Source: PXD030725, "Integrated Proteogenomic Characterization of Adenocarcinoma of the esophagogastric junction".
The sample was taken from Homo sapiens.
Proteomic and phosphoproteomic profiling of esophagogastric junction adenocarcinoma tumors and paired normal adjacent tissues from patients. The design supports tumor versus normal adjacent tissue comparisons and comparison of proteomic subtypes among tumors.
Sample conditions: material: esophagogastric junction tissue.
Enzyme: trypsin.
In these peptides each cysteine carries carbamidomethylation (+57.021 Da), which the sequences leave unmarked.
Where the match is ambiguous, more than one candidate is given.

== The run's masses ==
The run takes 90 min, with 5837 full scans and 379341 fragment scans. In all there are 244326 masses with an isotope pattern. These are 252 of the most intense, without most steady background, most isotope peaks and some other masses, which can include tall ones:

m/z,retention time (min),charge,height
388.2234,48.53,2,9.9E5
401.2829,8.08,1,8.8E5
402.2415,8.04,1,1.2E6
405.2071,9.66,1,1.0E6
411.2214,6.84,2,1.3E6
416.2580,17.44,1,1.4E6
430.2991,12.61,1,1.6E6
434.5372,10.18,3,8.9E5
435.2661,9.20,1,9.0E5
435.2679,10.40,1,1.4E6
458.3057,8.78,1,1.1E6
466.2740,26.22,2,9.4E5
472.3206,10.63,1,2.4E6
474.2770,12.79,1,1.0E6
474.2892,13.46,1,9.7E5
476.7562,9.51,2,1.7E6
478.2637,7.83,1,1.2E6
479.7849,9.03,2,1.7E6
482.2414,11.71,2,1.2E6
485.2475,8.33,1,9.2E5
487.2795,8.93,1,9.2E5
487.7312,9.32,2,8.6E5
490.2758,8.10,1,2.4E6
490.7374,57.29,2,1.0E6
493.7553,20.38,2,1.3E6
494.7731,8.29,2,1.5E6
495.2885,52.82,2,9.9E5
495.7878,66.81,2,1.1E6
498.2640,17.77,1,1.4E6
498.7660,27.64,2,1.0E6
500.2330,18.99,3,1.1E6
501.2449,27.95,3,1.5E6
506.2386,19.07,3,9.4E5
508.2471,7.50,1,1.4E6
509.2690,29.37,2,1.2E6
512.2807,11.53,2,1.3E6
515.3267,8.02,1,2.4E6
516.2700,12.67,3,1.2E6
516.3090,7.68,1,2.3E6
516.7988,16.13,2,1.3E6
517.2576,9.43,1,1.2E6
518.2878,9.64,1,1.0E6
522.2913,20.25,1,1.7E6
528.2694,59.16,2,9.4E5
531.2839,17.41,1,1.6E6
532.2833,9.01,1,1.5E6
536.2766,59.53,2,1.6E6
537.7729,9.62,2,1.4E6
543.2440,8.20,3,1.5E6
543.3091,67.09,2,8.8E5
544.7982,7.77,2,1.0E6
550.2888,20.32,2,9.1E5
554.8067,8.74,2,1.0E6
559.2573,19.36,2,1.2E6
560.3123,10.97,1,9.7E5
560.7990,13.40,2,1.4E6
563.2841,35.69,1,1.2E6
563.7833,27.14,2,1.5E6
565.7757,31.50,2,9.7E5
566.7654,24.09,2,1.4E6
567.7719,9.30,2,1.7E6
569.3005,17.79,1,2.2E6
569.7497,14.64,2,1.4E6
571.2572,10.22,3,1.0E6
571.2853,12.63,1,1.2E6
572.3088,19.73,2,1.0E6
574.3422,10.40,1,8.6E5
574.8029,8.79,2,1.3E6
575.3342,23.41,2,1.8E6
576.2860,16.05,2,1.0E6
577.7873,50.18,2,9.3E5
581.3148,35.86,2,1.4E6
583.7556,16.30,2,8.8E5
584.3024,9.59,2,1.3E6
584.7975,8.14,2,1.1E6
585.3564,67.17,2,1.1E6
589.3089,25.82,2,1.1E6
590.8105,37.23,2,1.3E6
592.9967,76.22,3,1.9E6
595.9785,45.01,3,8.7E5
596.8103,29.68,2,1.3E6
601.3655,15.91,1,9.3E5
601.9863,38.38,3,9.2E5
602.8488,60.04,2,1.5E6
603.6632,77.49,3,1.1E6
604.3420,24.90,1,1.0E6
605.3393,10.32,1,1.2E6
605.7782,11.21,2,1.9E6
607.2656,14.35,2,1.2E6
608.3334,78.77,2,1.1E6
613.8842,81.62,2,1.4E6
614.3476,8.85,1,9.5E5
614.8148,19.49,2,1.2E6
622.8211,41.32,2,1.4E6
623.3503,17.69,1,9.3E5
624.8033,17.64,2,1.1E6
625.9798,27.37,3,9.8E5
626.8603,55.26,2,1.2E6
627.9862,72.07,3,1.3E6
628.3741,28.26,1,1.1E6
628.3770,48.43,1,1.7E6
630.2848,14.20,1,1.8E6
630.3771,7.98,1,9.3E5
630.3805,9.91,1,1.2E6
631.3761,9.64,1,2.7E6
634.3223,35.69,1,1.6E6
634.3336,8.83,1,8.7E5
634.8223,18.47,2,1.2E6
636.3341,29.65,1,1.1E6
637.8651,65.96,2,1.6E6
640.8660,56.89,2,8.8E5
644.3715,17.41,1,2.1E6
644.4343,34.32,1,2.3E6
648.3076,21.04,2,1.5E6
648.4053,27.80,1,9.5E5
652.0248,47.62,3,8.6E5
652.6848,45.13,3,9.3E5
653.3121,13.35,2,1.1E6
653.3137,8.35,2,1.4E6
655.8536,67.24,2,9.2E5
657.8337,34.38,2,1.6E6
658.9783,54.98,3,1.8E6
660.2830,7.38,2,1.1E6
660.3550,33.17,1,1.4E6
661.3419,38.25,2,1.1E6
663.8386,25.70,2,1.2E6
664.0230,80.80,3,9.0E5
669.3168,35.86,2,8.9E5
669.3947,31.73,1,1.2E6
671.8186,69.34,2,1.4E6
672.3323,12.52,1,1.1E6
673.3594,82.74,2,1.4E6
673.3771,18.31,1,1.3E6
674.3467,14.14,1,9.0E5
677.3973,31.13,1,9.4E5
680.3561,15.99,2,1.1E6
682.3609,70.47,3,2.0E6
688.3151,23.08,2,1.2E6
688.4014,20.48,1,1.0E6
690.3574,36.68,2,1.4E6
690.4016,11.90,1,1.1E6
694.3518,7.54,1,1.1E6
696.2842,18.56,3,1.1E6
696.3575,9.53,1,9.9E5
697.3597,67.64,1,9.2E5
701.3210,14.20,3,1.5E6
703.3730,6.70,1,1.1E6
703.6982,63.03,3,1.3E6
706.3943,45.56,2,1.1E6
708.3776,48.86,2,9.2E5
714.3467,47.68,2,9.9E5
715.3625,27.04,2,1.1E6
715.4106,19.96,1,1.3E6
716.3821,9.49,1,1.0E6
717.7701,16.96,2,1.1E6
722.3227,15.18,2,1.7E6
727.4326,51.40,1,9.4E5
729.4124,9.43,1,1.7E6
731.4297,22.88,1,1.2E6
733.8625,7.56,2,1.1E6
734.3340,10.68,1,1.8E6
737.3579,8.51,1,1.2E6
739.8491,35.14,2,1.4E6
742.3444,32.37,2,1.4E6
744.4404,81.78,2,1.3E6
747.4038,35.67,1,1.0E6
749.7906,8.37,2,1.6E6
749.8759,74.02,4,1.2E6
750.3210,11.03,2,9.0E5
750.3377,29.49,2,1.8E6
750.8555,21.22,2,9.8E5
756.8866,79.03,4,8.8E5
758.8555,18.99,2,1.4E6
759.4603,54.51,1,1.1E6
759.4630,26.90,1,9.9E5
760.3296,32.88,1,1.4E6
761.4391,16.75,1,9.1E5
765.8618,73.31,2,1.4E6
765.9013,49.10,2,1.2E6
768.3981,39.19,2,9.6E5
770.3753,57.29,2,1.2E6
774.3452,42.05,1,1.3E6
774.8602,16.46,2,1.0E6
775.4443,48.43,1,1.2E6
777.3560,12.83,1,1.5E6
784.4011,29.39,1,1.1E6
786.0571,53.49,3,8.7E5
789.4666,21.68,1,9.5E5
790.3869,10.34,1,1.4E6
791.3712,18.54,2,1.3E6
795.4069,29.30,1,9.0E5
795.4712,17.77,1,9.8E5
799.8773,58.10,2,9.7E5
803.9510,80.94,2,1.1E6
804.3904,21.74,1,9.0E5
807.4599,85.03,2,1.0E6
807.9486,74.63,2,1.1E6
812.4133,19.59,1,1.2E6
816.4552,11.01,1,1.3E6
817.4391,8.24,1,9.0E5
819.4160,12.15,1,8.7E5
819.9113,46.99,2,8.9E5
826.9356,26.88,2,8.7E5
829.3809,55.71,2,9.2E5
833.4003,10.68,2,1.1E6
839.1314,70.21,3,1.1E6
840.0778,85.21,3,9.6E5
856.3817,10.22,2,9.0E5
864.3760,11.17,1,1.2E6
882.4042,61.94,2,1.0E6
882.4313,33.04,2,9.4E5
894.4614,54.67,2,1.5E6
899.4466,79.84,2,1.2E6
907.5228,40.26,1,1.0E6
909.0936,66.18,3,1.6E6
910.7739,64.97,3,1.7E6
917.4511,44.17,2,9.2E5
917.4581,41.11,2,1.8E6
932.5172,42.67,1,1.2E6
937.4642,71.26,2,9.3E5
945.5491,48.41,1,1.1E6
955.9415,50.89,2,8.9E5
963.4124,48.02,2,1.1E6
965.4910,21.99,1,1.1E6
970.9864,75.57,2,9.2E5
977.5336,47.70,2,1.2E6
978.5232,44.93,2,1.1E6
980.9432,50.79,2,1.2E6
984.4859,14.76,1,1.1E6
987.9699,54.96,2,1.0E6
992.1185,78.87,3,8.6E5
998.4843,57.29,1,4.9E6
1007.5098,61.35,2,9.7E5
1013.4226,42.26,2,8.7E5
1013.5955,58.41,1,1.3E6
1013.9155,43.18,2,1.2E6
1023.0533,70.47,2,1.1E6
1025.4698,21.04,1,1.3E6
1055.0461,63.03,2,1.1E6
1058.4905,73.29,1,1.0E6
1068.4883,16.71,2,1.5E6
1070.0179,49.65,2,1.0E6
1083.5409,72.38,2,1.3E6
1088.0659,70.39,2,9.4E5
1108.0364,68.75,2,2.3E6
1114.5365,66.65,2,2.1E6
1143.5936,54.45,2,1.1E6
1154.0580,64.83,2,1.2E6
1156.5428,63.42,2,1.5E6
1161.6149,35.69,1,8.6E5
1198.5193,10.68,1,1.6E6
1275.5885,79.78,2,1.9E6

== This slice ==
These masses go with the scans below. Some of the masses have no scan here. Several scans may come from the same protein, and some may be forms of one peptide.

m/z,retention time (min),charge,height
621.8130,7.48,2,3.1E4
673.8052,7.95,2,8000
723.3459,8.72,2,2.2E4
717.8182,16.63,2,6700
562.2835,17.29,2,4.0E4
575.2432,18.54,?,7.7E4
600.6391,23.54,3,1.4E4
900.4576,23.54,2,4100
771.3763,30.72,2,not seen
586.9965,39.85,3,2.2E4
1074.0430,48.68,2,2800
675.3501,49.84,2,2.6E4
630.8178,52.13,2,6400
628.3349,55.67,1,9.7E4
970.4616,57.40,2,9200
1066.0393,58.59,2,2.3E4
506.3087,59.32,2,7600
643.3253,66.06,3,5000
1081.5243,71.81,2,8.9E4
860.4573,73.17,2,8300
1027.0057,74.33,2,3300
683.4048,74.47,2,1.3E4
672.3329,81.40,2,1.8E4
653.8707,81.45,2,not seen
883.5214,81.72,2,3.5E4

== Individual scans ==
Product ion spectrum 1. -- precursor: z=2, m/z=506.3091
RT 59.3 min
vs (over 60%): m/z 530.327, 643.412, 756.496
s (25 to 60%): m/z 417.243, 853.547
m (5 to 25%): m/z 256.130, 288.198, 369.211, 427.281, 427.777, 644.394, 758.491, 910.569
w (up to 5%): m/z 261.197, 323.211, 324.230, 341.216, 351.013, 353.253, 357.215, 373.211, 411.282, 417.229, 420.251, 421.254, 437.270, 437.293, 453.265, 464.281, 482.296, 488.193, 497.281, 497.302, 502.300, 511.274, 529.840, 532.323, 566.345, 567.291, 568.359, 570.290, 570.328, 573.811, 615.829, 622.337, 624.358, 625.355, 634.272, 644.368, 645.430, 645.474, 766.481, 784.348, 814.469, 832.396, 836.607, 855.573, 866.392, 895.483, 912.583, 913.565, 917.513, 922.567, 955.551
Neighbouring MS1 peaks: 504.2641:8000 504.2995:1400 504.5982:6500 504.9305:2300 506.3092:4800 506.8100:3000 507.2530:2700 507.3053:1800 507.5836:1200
Putative IDs: {"TGPLLIELR": "99%"}
Peak identities:
417.243	y3
530.327	y4
643.412	y5
756.496	y6
853.547	y7
427.281	y7++
910.569	y8
256.130	b3
369.211	b4
482.296	b5
464.281	b5-H2O
341.216	a4
497.302	p-H2O++

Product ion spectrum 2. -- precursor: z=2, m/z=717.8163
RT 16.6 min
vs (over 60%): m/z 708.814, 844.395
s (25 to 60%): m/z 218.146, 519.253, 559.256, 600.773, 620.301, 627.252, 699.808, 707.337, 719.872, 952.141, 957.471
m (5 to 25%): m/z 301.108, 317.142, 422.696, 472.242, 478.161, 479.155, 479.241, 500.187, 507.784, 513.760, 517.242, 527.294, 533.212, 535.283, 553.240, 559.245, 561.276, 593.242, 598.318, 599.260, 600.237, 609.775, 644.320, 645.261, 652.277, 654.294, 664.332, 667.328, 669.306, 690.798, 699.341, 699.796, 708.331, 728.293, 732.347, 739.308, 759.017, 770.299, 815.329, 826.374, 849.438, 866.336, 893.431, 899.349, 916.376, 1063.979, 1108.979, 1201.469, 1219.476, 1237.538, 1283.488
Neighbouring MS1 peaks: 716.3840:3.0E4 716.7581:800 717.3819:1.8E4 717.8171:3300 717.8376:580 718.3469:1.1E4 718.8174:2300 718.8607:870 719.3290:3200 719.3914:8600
Putative IDs: {"ESTCIHSTWDAK": "99%"}
Peak identities:
218.146	y2
519.253	y4
620.301	y5
707.337	y6
844.395	y7
422.696	y7++
957.471	y8
479.241	y8++
559.256	y9++
609.775	y10++
478.161	b4
728.293	b6
815.329	b7
916.376	b8
826.374	y7-H2O
600.773	y10-H2O++
600.237	b10-H2O++
708.814	p-H2O++

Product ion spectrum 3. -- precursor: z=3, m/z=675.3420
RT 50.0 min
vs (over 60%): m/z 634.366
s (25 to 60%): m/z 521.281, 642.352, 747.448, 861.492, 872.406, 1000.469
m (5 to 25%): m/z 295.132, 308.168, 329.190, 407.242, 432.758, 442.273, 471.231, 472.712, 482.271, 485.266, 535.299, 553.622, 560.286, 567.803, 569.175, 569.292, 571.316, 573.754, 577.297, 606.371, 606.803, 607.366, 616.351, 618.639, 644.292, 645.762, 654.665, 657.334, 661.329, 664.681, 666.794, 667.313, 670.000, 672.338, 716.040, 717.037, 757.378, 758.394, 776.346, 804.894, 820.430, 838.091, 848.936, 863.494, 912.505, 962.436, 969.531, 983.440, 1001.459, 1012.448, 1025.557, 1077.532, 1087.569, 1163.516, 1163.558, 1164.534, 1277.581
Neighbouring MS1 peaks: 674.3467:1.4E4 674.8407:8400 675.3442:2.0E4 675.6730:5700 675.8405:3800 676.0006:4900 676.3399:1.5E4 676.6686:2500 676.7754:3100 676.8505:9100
Putative IDs: {"HAVVNLINYQDDAELAT(-h2o)R": "85%"}
Peak identities:
329.190	y3
442.273	y4
571.316	y5
642.352	y6
757.378	y7
872.406	y8
1000.469	y9
1163.516	y10
1277.581	y11
308.168	b3
407.242	b4
521.281	b5
634.366	b6
747.448	b7
861.492	b8
983.440	y9-NH3
573.754	y10-NH3++
616.351	b6-H2O
567.803	b10-H2O++
606.371	a6

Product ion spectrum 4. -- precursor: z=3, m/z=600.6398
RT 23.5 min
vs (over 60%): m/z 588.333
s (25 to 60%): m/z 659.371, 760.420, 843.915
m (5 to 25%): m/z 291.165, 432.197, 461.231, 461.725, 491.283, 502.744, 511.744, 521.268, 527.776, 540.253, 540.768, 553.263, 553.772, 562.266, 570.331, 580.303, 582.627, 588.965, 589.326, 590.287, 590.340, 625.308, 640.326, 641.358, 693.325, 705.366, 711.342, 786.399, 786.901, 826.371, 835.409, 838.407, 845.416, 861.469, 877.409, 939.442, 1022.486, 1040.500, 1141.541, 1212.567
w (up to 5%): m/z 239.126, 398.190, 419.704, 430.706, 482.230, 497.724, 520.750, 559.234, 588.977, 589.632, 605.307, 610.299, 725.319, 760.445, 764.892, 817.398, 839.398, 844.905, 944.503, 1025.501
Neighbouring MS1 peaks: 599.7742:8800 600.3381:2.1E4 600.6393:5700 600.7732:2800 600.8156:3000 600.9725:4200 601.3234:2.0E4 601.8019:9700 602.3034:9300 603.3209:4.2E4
Putative IDs: {"LDSGIHSGATTTAPSLSGK": "99%"}
Peak identities:
291.165	y3
491.283	y5
588.333	y6
659.371	y7
760.420	y8
861.469	y9
786.399	y17++
843.915	y18++
838.407	b9
419.704	b9++
939.442	b10
1040.500	b11
520.750	b11++
1141.541	b12
1212.567	b13
570.331	y6-H2O
641.358	y7-H2O
944.503	y10-H2O
580.303	y13-H2O++
705.366	y15-H2O++
835.409	y18-NH3++
605.307	b6-H2O
461.231	b10-H2O++
1022.486	b11-H2O
511.744	b11-H2O++
562.266	b12-H2O++
786.901	y17++ M+1

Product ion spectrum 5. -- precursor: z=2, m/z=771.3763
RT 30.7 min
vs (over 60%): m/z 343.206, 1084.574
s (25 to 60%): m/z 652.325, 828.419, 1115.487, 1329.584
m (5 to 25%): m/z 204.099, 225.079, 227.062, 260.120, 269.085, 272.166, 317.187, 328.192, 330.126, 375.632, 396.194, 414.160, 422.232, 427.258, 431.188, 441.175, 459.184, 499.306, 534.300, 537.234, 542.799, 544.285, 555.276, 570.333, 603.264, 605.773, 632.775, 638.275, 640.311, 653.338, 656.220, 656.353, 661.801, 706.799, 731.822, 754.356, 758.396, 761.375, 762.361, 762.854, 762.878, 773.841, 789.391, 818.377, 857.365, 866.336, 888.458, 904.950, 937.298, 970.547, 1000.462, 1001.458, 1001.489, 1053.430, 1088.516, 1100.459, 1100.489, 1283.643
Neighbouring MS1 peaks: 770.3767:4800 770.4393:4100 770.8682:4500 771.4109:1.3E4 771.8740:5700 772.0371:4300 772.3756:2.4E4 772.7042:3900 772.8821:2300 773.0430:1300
Putative IDs: {"LVDVDGDEEAGVPAR": "99%"}
Peak identities:
343.206	y3
499.306	y5
570.333	y6
828.419	y8
1000.462	y10
1115.487	y11
1329.584	y13
328.192	b3
427.258	b4
1100.459	b11
762.361	p-H2O++
762.854	p-NH3++
330.126	DVD internal
1001.458	y10 M+1

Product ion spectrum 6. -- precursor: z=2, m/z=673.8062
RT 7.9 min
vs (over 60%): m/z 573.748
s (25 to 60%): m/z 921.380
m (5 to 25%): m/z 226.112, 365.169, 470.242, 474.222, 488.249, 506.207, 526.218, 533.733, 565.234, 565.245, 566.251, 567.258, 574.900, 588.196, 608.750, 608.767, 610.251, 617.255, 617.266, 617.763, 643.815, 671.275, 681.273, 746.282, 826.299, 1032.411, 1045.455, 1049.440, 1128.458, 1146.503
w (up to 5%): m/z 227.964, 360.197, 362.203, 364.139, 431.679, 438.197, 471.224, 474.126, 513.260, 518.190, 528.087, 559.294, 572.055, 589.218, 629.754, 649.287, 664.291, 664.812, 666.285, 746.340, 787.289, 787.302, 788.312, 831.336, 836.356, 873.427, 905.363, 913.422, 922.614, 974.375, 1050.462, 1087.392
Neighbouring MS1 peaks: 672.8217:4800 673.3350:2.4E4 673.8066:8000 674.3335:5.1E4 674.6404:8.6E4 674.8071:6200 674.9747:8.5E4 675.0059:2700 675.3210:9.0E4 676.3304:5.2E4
Putative IDs: {"ISPQSCDAQGQR": "99%"}
Peak identities:
360.197	y3
488.249	y4
559.294	y5
921.380	y8
1049.440	y9
1146.503	y10
573.748	y10++
617.266	y11++
513.260	b5
788.312	b7
470.242	y4-H2O
471.224	y4-NH3
1032.411	y9-NH3
1128.458	y10-H2O
565.234	y10-NH3++
608.750	y11-NH3++
664.812	p-H2O++
617.763	y11++ M+1

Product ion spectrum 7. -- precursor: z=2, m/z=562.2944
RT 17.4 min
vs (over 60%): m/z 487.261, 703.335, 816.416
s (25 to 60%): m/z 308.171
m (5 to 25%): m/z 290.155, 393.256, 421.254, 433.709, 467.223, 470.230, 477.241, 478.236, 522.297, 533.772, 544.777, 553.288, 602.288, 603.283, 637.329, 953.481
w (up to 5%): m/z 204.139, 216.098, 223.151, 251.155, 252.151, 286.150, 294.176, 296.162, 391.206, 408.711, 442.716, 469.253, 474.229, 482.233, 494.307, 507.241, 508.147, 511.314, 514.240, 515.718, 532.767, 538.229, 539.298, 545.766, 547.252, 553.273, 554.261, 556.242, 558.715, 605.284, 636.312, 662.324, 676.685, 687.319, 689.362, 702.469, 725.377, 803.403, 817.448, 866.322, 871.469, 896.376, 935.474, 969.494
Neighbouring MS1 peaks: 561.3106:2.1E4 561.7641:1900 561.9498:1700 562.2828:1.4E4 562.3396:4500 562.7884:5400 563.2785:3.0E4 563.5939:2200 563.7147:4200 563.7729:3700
Putative IDs: {"GLHLTDPSQR": "99%"}
Peak identities:
487.261	y4
602.288	y5
703.335	y6
816.416	y7
408.711	y7++
953.481	y8
477.241	y8++
308.171	b3
421.254	b4
522.297	b5
637.329	b6
286.150	y2-NH3
469.253	y4-H2O
470.230	y4-NH3
935.474	y8-H2O
803.403	b8-H2O
494.307	a5
553.288	p-H2O++
216.098	SQ internal
467.223	HLTD internal

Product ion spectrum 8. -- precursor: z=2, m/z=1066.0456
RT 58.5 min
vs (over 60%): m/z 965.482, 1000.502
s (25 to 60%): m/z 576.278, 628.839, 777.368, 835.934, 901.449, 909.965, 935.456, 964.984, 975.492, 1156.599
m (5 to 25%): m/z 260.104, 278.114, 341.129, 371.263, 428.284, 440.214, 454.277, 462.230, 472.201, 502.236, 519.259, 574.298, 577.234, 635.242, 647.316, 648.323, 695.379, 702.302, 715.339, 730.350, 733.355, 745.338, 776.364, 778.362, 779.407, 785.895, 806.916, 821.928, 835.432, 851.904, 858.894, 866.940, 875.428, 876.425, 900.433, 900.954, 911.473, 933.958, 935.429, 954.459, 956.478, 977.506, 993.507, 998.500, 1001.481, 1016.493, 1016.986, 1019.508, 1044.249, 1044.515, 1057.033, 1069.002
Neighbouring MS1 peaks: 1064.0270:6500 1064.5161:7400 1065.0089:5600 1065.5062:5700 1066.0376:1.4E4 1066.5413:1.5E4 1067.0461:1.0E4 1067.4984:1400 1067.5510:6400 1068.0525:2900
Putative IDs: {"VLSVCSSNKPAIVEAGGMQAL": "99%"}
Peak identities:
462.230	y4
519.259	y5
576.278	y6
647.316	y7
776.364	y8
875.428	y9
1156.599	y12
733.355	b7
975.492	b9
628.839	b12++
806.916	b16++
835.432	b17++
900.954	b18++
964.984	b19++
1000.502	b20++
502.236	y5-NH3
715.339	b7-H2O
956.478	b19-NH3++
1057.033	p-H2O++
835.934	b17++ M+1
901.449	b18++ M+1
965.482	b19++ M+1

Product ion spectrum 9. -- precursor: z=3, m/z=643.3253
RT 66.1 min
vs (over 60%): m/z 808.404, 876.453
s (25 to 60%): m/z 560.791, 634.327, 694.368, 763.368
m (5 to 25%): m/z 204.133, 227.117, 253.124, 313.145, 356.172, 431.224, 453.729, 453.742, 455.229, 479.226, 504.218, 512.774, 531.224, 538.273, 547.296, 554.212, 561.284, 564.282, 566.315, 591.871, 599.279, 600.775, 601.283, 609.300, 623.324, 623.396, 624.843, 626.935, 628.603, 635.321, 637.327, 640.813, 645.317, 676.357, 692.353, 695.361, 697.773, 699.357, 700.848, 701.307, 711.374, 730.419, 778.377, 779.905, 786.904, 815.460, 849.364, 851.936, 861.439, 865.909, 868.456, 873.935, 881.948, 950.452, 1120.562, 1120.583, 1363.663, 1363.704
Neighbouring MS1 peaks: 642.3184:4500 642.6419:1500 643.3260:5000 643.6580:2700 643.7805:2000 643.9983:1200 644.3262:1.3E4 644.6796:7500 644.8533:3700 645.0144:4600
Putative IDs: {"AHFPLGANPFLERPQSF": "99%"}
Peak identities:
634.327	y5
763.368	y6
876.453	y7
1120.583	y9
560.791	y9++
786.904	y14++
356.172	b3
227.117	b4++
566.315	b5
623.324	b6
694.368	b7
808.404	b8
881.948	b16++
609.300	y10-NH3++
851.936	y15-NH3++
676.357	b7-H2O
637.327	p-H2O+++

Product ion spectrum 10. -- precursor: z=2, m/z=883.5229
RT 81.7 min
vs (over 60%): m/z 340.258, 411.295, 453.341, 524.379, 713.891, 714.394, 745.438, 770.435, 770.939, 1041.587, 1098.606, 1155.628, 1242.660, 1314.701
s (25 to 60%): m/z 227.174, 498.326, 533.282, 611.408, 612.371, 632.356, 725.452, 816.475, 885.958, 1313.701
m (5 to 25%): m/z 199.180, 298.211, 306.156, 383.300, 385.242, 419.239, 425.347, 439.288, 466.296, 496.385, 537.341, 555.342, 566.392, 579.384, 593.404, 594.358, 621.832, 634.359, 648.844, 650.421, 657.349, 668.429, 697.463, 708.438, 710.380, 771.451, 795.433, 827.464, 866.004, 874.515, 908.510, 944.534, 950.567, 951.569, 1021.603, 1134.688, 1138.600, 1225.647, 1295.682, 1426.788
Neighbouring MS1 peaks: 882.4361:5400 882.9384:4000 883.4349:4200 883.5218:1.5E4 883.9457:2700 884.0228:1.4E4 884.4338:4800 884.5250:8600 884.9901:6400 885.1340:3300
Putative IDs: {"LIILASGGPQALVNIMR": "99%"}
Peak identities:
306.156	y2
419.239	y3
533.282	y4
632.356	y5
745.438	y6
816.475	y7
944.534	y8
1041.587	y9
1098.606	y10
1155.628	y11
1242.660	y12
621.832	y12++
1313.701	y13
657.349	y13++
1426.788	y14
713.891	y14++
770.435	y15++
227.174	b2
340.258	b3
453.341	b4
524.379	b5
611.408	b6
668.429	b7
725.452	b8
950.567	b10
1021.603	b11
1134.688	b12
1138.600	y11-NH3
1225.647	y12-NH3
1295.682	y13-H2O
648.844	y13-NH3++
593.404	b6-H2O
650.421	b7-H2O
199.180	a2
425.347	a4
496.385	a5
697.463	a8
874.515	p-H2O++
298.211	ILA internal
385.242	ILAS internal
411.295	IILA internal
714.394	y14++ M+1
770.939	y15++ M+1
1314.701	y13 M+1

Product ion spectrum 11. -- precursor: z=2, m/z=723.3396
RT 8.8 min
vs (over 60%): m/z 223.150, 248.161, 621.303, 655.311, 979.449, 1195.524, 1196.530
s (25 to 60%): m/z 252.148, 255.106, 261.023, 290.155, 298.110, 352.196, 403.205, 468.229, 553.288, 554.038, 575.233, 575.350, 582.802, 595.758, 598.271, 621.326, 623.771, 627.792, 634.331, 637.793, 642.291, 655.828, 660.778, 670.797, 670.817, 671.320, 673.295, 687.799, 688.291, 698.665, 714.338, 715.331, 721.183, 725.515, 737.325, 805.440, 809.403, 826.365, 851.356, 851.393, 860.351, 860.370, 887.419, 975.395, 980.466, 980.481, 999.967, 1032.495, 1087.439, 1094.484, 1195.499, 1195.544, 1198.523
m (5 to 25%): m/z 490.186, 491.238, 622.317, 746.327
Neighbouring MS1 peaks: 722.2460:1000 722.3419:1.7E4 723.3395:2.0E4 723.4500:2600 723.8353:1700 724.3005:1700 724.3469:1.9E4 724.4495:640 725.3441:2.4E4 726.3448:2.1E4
Putative IDs: {"HITDKDDFANNR": "99%"}
Peak identities:
403.205	y3
621.303	y5
851.356	y7
979.449	y8
1094.484	y9
1195.524	y10
598.271	y10++
352.196	b3
223.150	a2
714.338	p-H2O++
1196.530	y10 M+1

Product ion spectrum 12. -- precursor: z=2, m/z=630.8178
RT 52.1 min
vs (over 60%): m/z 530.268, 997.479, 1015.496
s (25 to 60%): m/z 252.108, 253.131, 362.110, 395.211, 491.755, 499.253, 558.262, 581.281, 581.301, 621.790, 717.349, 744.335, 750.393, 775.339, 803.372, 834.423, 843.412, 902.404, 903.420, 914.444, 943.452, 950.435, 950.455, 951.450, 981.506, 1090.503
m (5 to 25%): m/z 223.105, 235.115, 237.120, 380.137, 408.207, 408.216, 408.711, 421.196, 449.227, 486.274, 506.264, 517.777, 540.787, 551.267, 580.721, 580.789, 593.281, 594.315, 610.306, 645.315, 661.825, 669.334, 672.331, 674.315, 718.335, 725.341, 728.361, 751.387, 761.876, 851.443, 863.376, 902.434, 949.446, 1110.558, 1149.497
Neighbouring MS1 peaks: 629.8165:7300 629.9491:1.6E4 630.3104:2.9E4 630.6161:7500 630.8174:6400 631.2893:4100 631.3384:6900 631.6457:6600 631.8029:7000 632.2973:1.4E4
Putative IDs: {"YSAVHWVATLN": "98%"}
Peak identities:
558.262	b5
744.335	b6
843.412	b7
914.444	b8
1015.496	b9
540.787	y10-NH3++
997.479	b9-H2O
499.253	b9-H2O++
1110.558	b10-H2O
223.105	a2
530.268	a5

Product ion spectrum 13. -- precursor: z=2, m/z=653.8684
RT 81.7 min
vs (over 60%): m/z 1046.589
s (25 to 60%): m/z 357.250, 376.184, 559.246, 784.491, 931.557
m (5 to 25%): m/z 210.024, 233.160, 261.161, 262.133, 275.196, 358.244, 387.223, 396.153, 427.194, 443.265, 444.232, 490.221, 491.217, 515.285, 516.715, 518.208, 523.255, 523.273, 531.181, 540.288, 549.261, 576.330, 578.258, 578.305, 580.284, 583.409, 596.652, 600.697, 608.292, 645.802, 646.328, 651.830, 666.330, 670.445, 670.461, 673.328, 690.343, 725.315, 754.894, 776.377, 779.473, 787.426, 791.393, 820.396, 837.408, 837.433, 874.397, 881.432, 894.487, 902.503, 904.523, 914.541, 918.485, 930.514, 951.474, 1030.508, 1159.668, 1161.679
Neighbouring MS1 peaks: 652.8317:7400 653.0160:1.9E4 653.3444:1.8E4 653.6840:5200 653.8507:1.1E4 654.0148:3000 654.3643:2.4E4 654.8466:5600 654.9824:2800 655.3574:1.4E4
Putative IDs: {"FLDFNSIIPIK": "99%"}
Peak identities:
357.250	y3
583.409	y5
670.445	y6
784.491	y7
931.557	y8
1046.589	y9
1159.668	y10
261.161	b2
376.184	b3
523.255	b4
837.408	b7
914.541	y8-NH3
515.285	y9-NH3++
820.396	b7-NH3
1030.508	b9-NH3

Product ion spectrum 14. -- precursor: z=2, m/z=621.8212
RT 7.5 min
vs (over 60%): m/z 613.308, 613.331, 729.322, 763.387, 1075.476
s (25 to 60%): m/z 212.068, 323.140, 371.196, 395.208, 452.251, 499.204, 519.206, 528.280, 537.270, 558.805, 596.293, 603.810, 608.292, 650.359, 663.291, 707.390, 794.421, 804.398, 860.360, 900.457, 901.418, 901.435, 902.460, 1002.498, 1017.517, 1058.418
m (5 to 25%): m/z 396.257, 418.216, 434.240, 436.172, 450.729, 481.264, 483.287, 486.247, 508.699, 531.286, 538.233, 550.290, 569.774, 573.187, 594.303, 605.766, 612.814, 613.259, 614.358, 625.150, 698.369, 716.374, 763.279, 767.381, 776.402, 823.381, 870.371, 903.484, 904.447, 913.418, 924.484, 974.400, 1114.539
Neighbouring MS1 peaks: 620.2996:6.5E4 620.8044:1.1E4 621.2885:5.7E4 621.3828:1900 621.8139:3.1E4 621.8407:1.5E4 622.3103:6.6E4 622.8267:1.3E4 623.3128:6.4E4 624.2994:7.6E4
Putative IDs: {"AGTLHNLSHHR": "98%"}
Peak identities:
763.387	y6
900.457	y7
450.729	y7++
594.303	b6
707.390	b7
794.421	b8
776.402	b8-H2O
612.814	p-H2O++
613.308	p-NH3++

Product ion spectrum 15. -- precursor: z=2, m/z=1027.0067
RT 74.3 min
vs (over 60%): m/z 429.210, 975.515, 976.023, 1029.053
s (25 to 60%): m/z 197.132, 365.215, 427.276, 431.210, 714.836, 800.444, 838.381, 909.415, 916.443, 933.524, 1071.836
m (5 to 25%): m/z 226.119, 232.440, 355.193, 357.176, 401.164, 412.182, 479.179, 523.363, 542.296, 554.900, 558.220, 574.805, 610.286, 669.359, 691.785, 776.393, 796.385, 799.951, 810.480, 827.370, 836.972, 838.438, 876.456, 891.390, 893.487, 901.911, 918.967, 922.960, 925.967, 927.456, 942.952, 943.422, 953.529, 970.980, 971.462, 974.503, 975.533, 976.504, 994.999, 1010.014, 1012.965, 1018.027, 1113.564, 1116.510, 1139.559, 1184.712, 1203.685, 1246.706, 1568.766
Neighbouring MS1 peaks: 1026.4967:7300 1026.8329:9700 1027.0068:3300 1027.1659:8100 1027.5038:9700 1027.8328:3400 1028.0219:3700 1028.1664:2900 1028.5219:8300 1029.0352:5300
Putative IDs: {"LQDTTFSFGYHLTLPQAN": "60%"}
Peak identities:
429.210	y4
542.296	y5
893.487	y8
1113.564	y10
357.176	b3
412.182	y4-NH3
876.456	y8-NH3
916.443	b16-H2O++

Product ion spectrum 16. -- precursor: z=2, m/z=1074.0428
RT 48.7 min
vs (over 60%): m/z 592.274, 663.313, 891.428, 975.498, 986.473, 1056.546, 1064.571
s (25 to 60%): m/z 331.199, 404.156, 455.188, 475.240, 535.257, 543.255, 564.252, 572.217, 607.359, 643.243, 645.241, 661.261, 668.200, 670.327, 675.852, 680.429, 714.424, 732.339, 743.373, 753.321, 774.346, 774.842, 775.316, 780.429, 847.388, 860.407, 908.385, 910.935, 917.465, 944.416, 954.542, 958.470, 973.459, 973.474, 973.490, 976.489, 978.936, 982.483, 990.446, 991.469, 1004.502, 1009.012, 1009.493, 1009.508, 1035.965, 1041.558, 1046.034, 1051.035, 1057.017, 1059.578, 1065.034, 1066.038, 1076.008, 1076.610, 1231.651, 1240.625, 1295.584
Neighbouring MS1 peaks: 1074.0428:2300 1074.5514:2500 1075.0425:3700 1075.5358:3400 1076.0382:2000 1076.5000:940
Against scan 8, the neutral mass is about 15.99 Da heavier. Recurring here: scan 8's b9. Moved by the same mass: scan 8's y5 to 535.257, y6 to 592.274, y7 to 663.313, y9 to 891.428.
Putative IDs: {"VLSVCSSNKPAIVEAGGM(ox)QAL": "85%"}
Peak identities:
331.199	y3
535.257	y5
592.274	y6
663.313	y7
891.428	y9
1004.502	y10
847.388	b8
975.498	b9
774.346	y8-H2O
775.316	y8-NH3
958.470	b9-NH3
1065.034	p-H2O++

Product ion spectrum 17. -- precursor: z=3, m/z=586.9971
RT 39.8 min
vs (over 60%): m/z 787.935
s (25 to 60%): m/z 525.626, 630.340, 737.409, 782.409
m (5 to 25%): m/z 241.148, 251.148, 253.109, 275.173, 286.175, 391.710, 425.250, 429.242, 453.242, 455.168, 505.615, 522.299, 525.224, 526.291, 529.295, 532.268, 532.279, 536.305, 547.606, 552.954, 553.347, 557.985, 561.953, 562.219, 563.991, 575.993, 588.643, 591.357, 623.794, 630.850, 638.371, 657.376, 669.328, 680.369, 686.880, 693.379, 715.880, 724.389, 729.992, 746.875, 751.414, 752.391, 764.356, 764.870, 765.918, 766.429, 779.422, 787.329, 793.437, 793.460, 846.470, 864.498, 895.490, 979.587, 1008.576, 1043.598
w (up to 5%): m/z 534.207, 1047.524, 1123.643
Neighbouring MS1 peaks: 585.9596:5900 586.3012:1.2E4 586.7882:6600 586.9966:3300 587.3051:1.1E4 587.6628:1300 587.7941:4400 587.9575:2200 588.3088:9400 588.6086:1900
Putative IDs: {"AITTLHNLLLHQEGAK": "99%"}
Peak identities:
275.173	y3
532.268	y5
669.328	y6
782.409	y7
391.710	y7++
895.490	y8
1008.576	y9
630.340	y11++
686.880	y12++
737.409	y13++
787.935	y14++
525.626	y14+++
286.175	b3
751.414	b7
864.498	b8
779.422	y14-NH3++
846.470	b8-H2O
251.148	LH internal
453.242	TTLH internal

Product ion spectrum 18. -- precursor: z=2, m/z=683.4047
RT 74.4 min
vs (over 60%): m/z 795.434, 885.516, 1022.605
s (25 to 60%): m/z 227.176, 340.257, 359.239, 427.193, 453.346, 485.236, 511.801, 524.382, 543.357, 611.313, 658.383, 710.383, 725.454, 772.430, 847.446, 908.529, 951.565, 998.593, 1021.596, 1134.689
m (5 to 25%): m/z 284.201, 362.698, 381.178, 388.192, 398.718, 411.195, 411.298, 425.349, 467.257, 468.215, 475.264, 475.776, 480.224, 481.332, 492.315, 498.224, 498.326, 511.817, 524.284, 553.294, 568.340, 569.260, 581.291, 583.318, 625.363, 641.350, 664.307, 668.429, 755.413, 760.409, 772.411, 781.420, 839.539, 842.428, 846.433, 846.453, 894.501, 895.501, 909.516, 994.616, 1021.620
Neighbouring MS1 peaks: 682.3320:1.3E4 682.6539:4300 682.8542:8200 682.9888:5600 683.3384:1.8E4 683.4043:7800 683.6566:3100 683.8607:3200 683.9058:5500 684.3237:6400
Compared with scan 10, this peptide measures about 400.24 Da lighter. Shared peaks include that scan's b2, b3, b4, b5, b7, b8, b11 and b12. Moved by the same mass: scan 10's y9 to 641.350 (y6 here), y12 to 842.428 (y9 here).
Putative IDs: {"LIILASGGPQALVN": "99%"}
Peak identities:
641.350	y6
755.413	y8
842.428	y9
227.176	b2
340.257	b3
453.346	b4
524.382	b5
668.429	b7
725.454	b8
1021.596	b11
1134.689	b12
425.349	a4

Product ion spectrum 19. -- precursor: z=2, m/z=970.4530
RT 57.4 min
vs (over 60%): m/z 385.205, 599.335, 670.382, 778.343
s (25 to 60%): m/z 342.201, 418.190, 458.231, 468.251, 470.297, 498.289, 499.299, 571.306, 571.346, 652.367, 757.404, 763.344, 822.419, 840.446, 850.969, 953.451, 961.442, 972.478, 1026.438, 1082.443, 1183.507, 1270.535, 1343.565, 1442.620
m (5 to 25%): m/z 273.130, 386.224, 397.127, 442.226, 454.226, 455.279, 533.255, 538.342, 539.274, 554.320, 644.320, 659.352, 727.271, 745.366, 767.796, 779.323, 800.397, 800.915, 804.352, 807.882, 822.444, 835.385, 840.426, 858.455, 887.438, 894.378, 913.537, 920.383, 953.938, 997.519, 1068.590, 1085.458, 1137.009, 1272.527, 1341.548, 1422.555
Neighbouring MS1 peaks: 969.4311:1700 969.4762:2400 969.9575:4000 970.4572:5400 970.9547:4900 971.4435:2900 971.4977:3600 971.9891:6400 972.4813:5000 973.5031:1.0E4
Putative IDs: {"GDVLITASTGMMTEAEGEK": "99%"}
Peak identities:
533.255	y5
763.344	y7
894.378	y8
1082.443	y10
1183.507	y11
1270.535	y12
1341.548	y13
1442.620	y14
778.343	y15++
385.205	b4
498.289	b5
599.335	b6
670.382	b7
757.404	b8
858.455	b9
652.367	b7-H2O
840.446	b9-H2O
470.297	a5
571.346	a6
961.442	p-H2O++

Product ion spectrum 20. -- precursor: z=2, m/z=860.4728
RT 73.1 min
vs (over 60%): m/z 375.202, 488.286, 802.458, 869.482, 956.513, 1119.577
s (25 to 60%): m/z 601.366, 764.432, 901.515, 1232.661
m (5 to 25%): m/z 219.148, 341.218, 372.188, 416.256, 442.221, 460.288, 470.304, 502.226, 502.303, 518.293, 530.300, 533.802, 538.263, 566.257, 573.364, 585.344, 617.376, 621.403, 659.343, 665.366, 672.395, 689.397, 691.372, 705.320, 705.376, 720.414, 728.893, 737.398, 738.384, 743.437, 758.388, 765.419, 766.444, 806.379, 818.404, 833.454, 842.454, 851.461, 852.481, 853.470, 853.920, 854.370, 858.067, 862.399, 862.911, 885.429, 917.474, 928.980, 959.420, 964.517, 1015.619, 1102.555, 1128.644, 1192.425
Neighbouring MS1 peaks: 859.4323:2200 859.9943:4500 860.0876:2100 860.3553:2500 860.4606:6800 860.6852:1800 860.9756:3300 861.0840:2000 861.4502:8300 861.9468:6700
Putative IDs: {"FVQLLYSPIENIQR": "99%"}
Peak identities:
416.256	y3
530.300	y4
659.343	y5
869.482	y7
956.513	y8
1119.577	y9
1232.661	y10
737.398	y12++
375.202	b3
488.286	b4
601.366	b5
764.432	b6
851.461	b7
1102.555	y9-NH3
728.893	y12-NH3++
833.454	b7-H2O
219.148	a2
460.288	a4
341.218	VQL internal
518.293	QLLY internal

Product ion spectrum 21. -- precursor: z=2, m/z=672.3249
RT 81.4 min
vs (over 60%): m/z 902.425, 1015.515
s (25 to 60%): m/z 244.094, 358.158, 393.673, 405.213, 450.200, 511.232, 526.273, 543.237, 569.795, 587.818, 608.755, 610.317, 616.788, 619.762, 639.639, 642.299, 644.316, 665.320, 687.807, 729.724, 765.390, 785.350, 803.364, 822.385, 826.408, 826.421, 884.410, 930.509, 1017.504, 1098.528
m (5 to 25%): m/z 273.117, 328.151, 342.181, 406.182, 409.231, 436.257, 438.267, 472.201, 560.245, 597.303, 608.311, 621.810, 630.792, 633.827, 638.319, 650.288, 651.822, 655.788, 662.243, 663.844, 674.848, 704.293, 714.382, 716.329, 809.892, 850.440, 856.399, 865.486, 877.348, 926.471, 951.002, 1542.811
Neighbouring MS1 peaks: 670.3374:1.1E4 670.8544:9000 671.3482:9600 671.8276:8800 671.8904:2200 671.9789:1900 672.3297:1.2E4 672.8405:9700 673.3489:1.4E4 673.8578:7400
Putative IDs: {"M(ox)LGSPVDSVLFY": "50%", "MLGSP(ox)VDSVLFY": "10%"}
Peak identities for the leading candidate:
716.329	b7
803.364	b8
902.425	b9
1015.515	b10
610.317	y5-H2O
785.350	b8-H2O
884.410	b9-H2O

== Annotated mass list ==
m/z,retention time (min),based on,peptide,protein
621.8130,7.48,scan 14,AGTLHNLSHHR,CTNNB1
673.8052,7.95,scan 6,ISPQSCDAQGQR,CAPN7
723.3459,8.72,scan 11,HITDKDDFANNR,CAPN7
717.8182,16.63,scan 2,ESTCIHSTWDAK,CAPN7
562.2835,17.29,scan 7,GLHLTDPSQR,CTNNB1
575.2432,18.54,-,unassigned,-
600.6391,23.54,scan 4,LDSGIHSGATTTAPSLSGK,CTNNB1
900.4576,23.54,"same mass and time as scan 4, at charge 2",LDSGIHSGATTTAPSLSGK,CTNNB1
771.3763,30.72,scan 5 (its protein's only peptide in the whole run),LVDVDGDEEAGVPAR,RASAL1 (rests on one peptide)
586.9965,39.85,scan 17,AITTLHNLLLHQEGAK,CTNNB1
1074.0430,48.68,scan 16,VLSVCSSNKPAIVEAGGM(ox)QAL,CTNNB1
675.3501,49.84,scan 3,HAVVNLINYQDDAELAT(-h2o)R,CTNNB1
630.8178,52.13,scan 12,YSAVHWVATLN,TOMM40L
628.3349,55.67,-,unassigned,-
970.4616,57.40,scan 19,GDVLITASTGMMTEAEGEK,CAPN7
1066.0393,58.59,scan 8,VLSVCSSNKPAIVEAGGMQAL,CTNNB1
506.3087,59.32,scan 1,TGPLLIELR,CAPN7
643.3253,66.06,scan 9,AHFPLGANPFLERPQSF,CAPN7
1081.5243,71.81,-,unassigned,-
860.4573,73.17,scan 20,FVQLLYSPIENIQR,CTNNB1
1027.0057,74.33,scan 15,LQDTTFSFGYHLTLPQAN (uncertain),"TOMM40L, if the peptide is right"
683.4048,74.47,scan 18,LIILASGGPQALVN,CTNNB1
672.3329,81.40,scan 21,M(ox)LGSPVDSVLFY (uncertain),"CTNNB1, if the peptide is right"
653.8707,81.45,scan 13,FLDFNSIIPIK,CAPN7
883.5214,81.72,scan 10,LIILASGGPQALVNIMR,CTNNB1

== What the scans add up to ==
- Scans 1, 2, 6, 9, 11, 13 and 19: 7 peptides of Calpain-7 (CAPN7, Q9Y6W3). These scans cover residues 175-203, 433-451, 545-556, 592-603, 724-732 and 798-808 of its 813 residues.
- Scans 3, 4, 7, 8, 10, 14, 16, 17, 18 and 20: 9 peptides of Catenin beta-1 (CTNNB1, P35222). These scans cover residues 31-49, 134-151, 215-225, 255-270, 313-329, 346-376 and 599-612 of its 781 residues. Scan 21 may belong here too.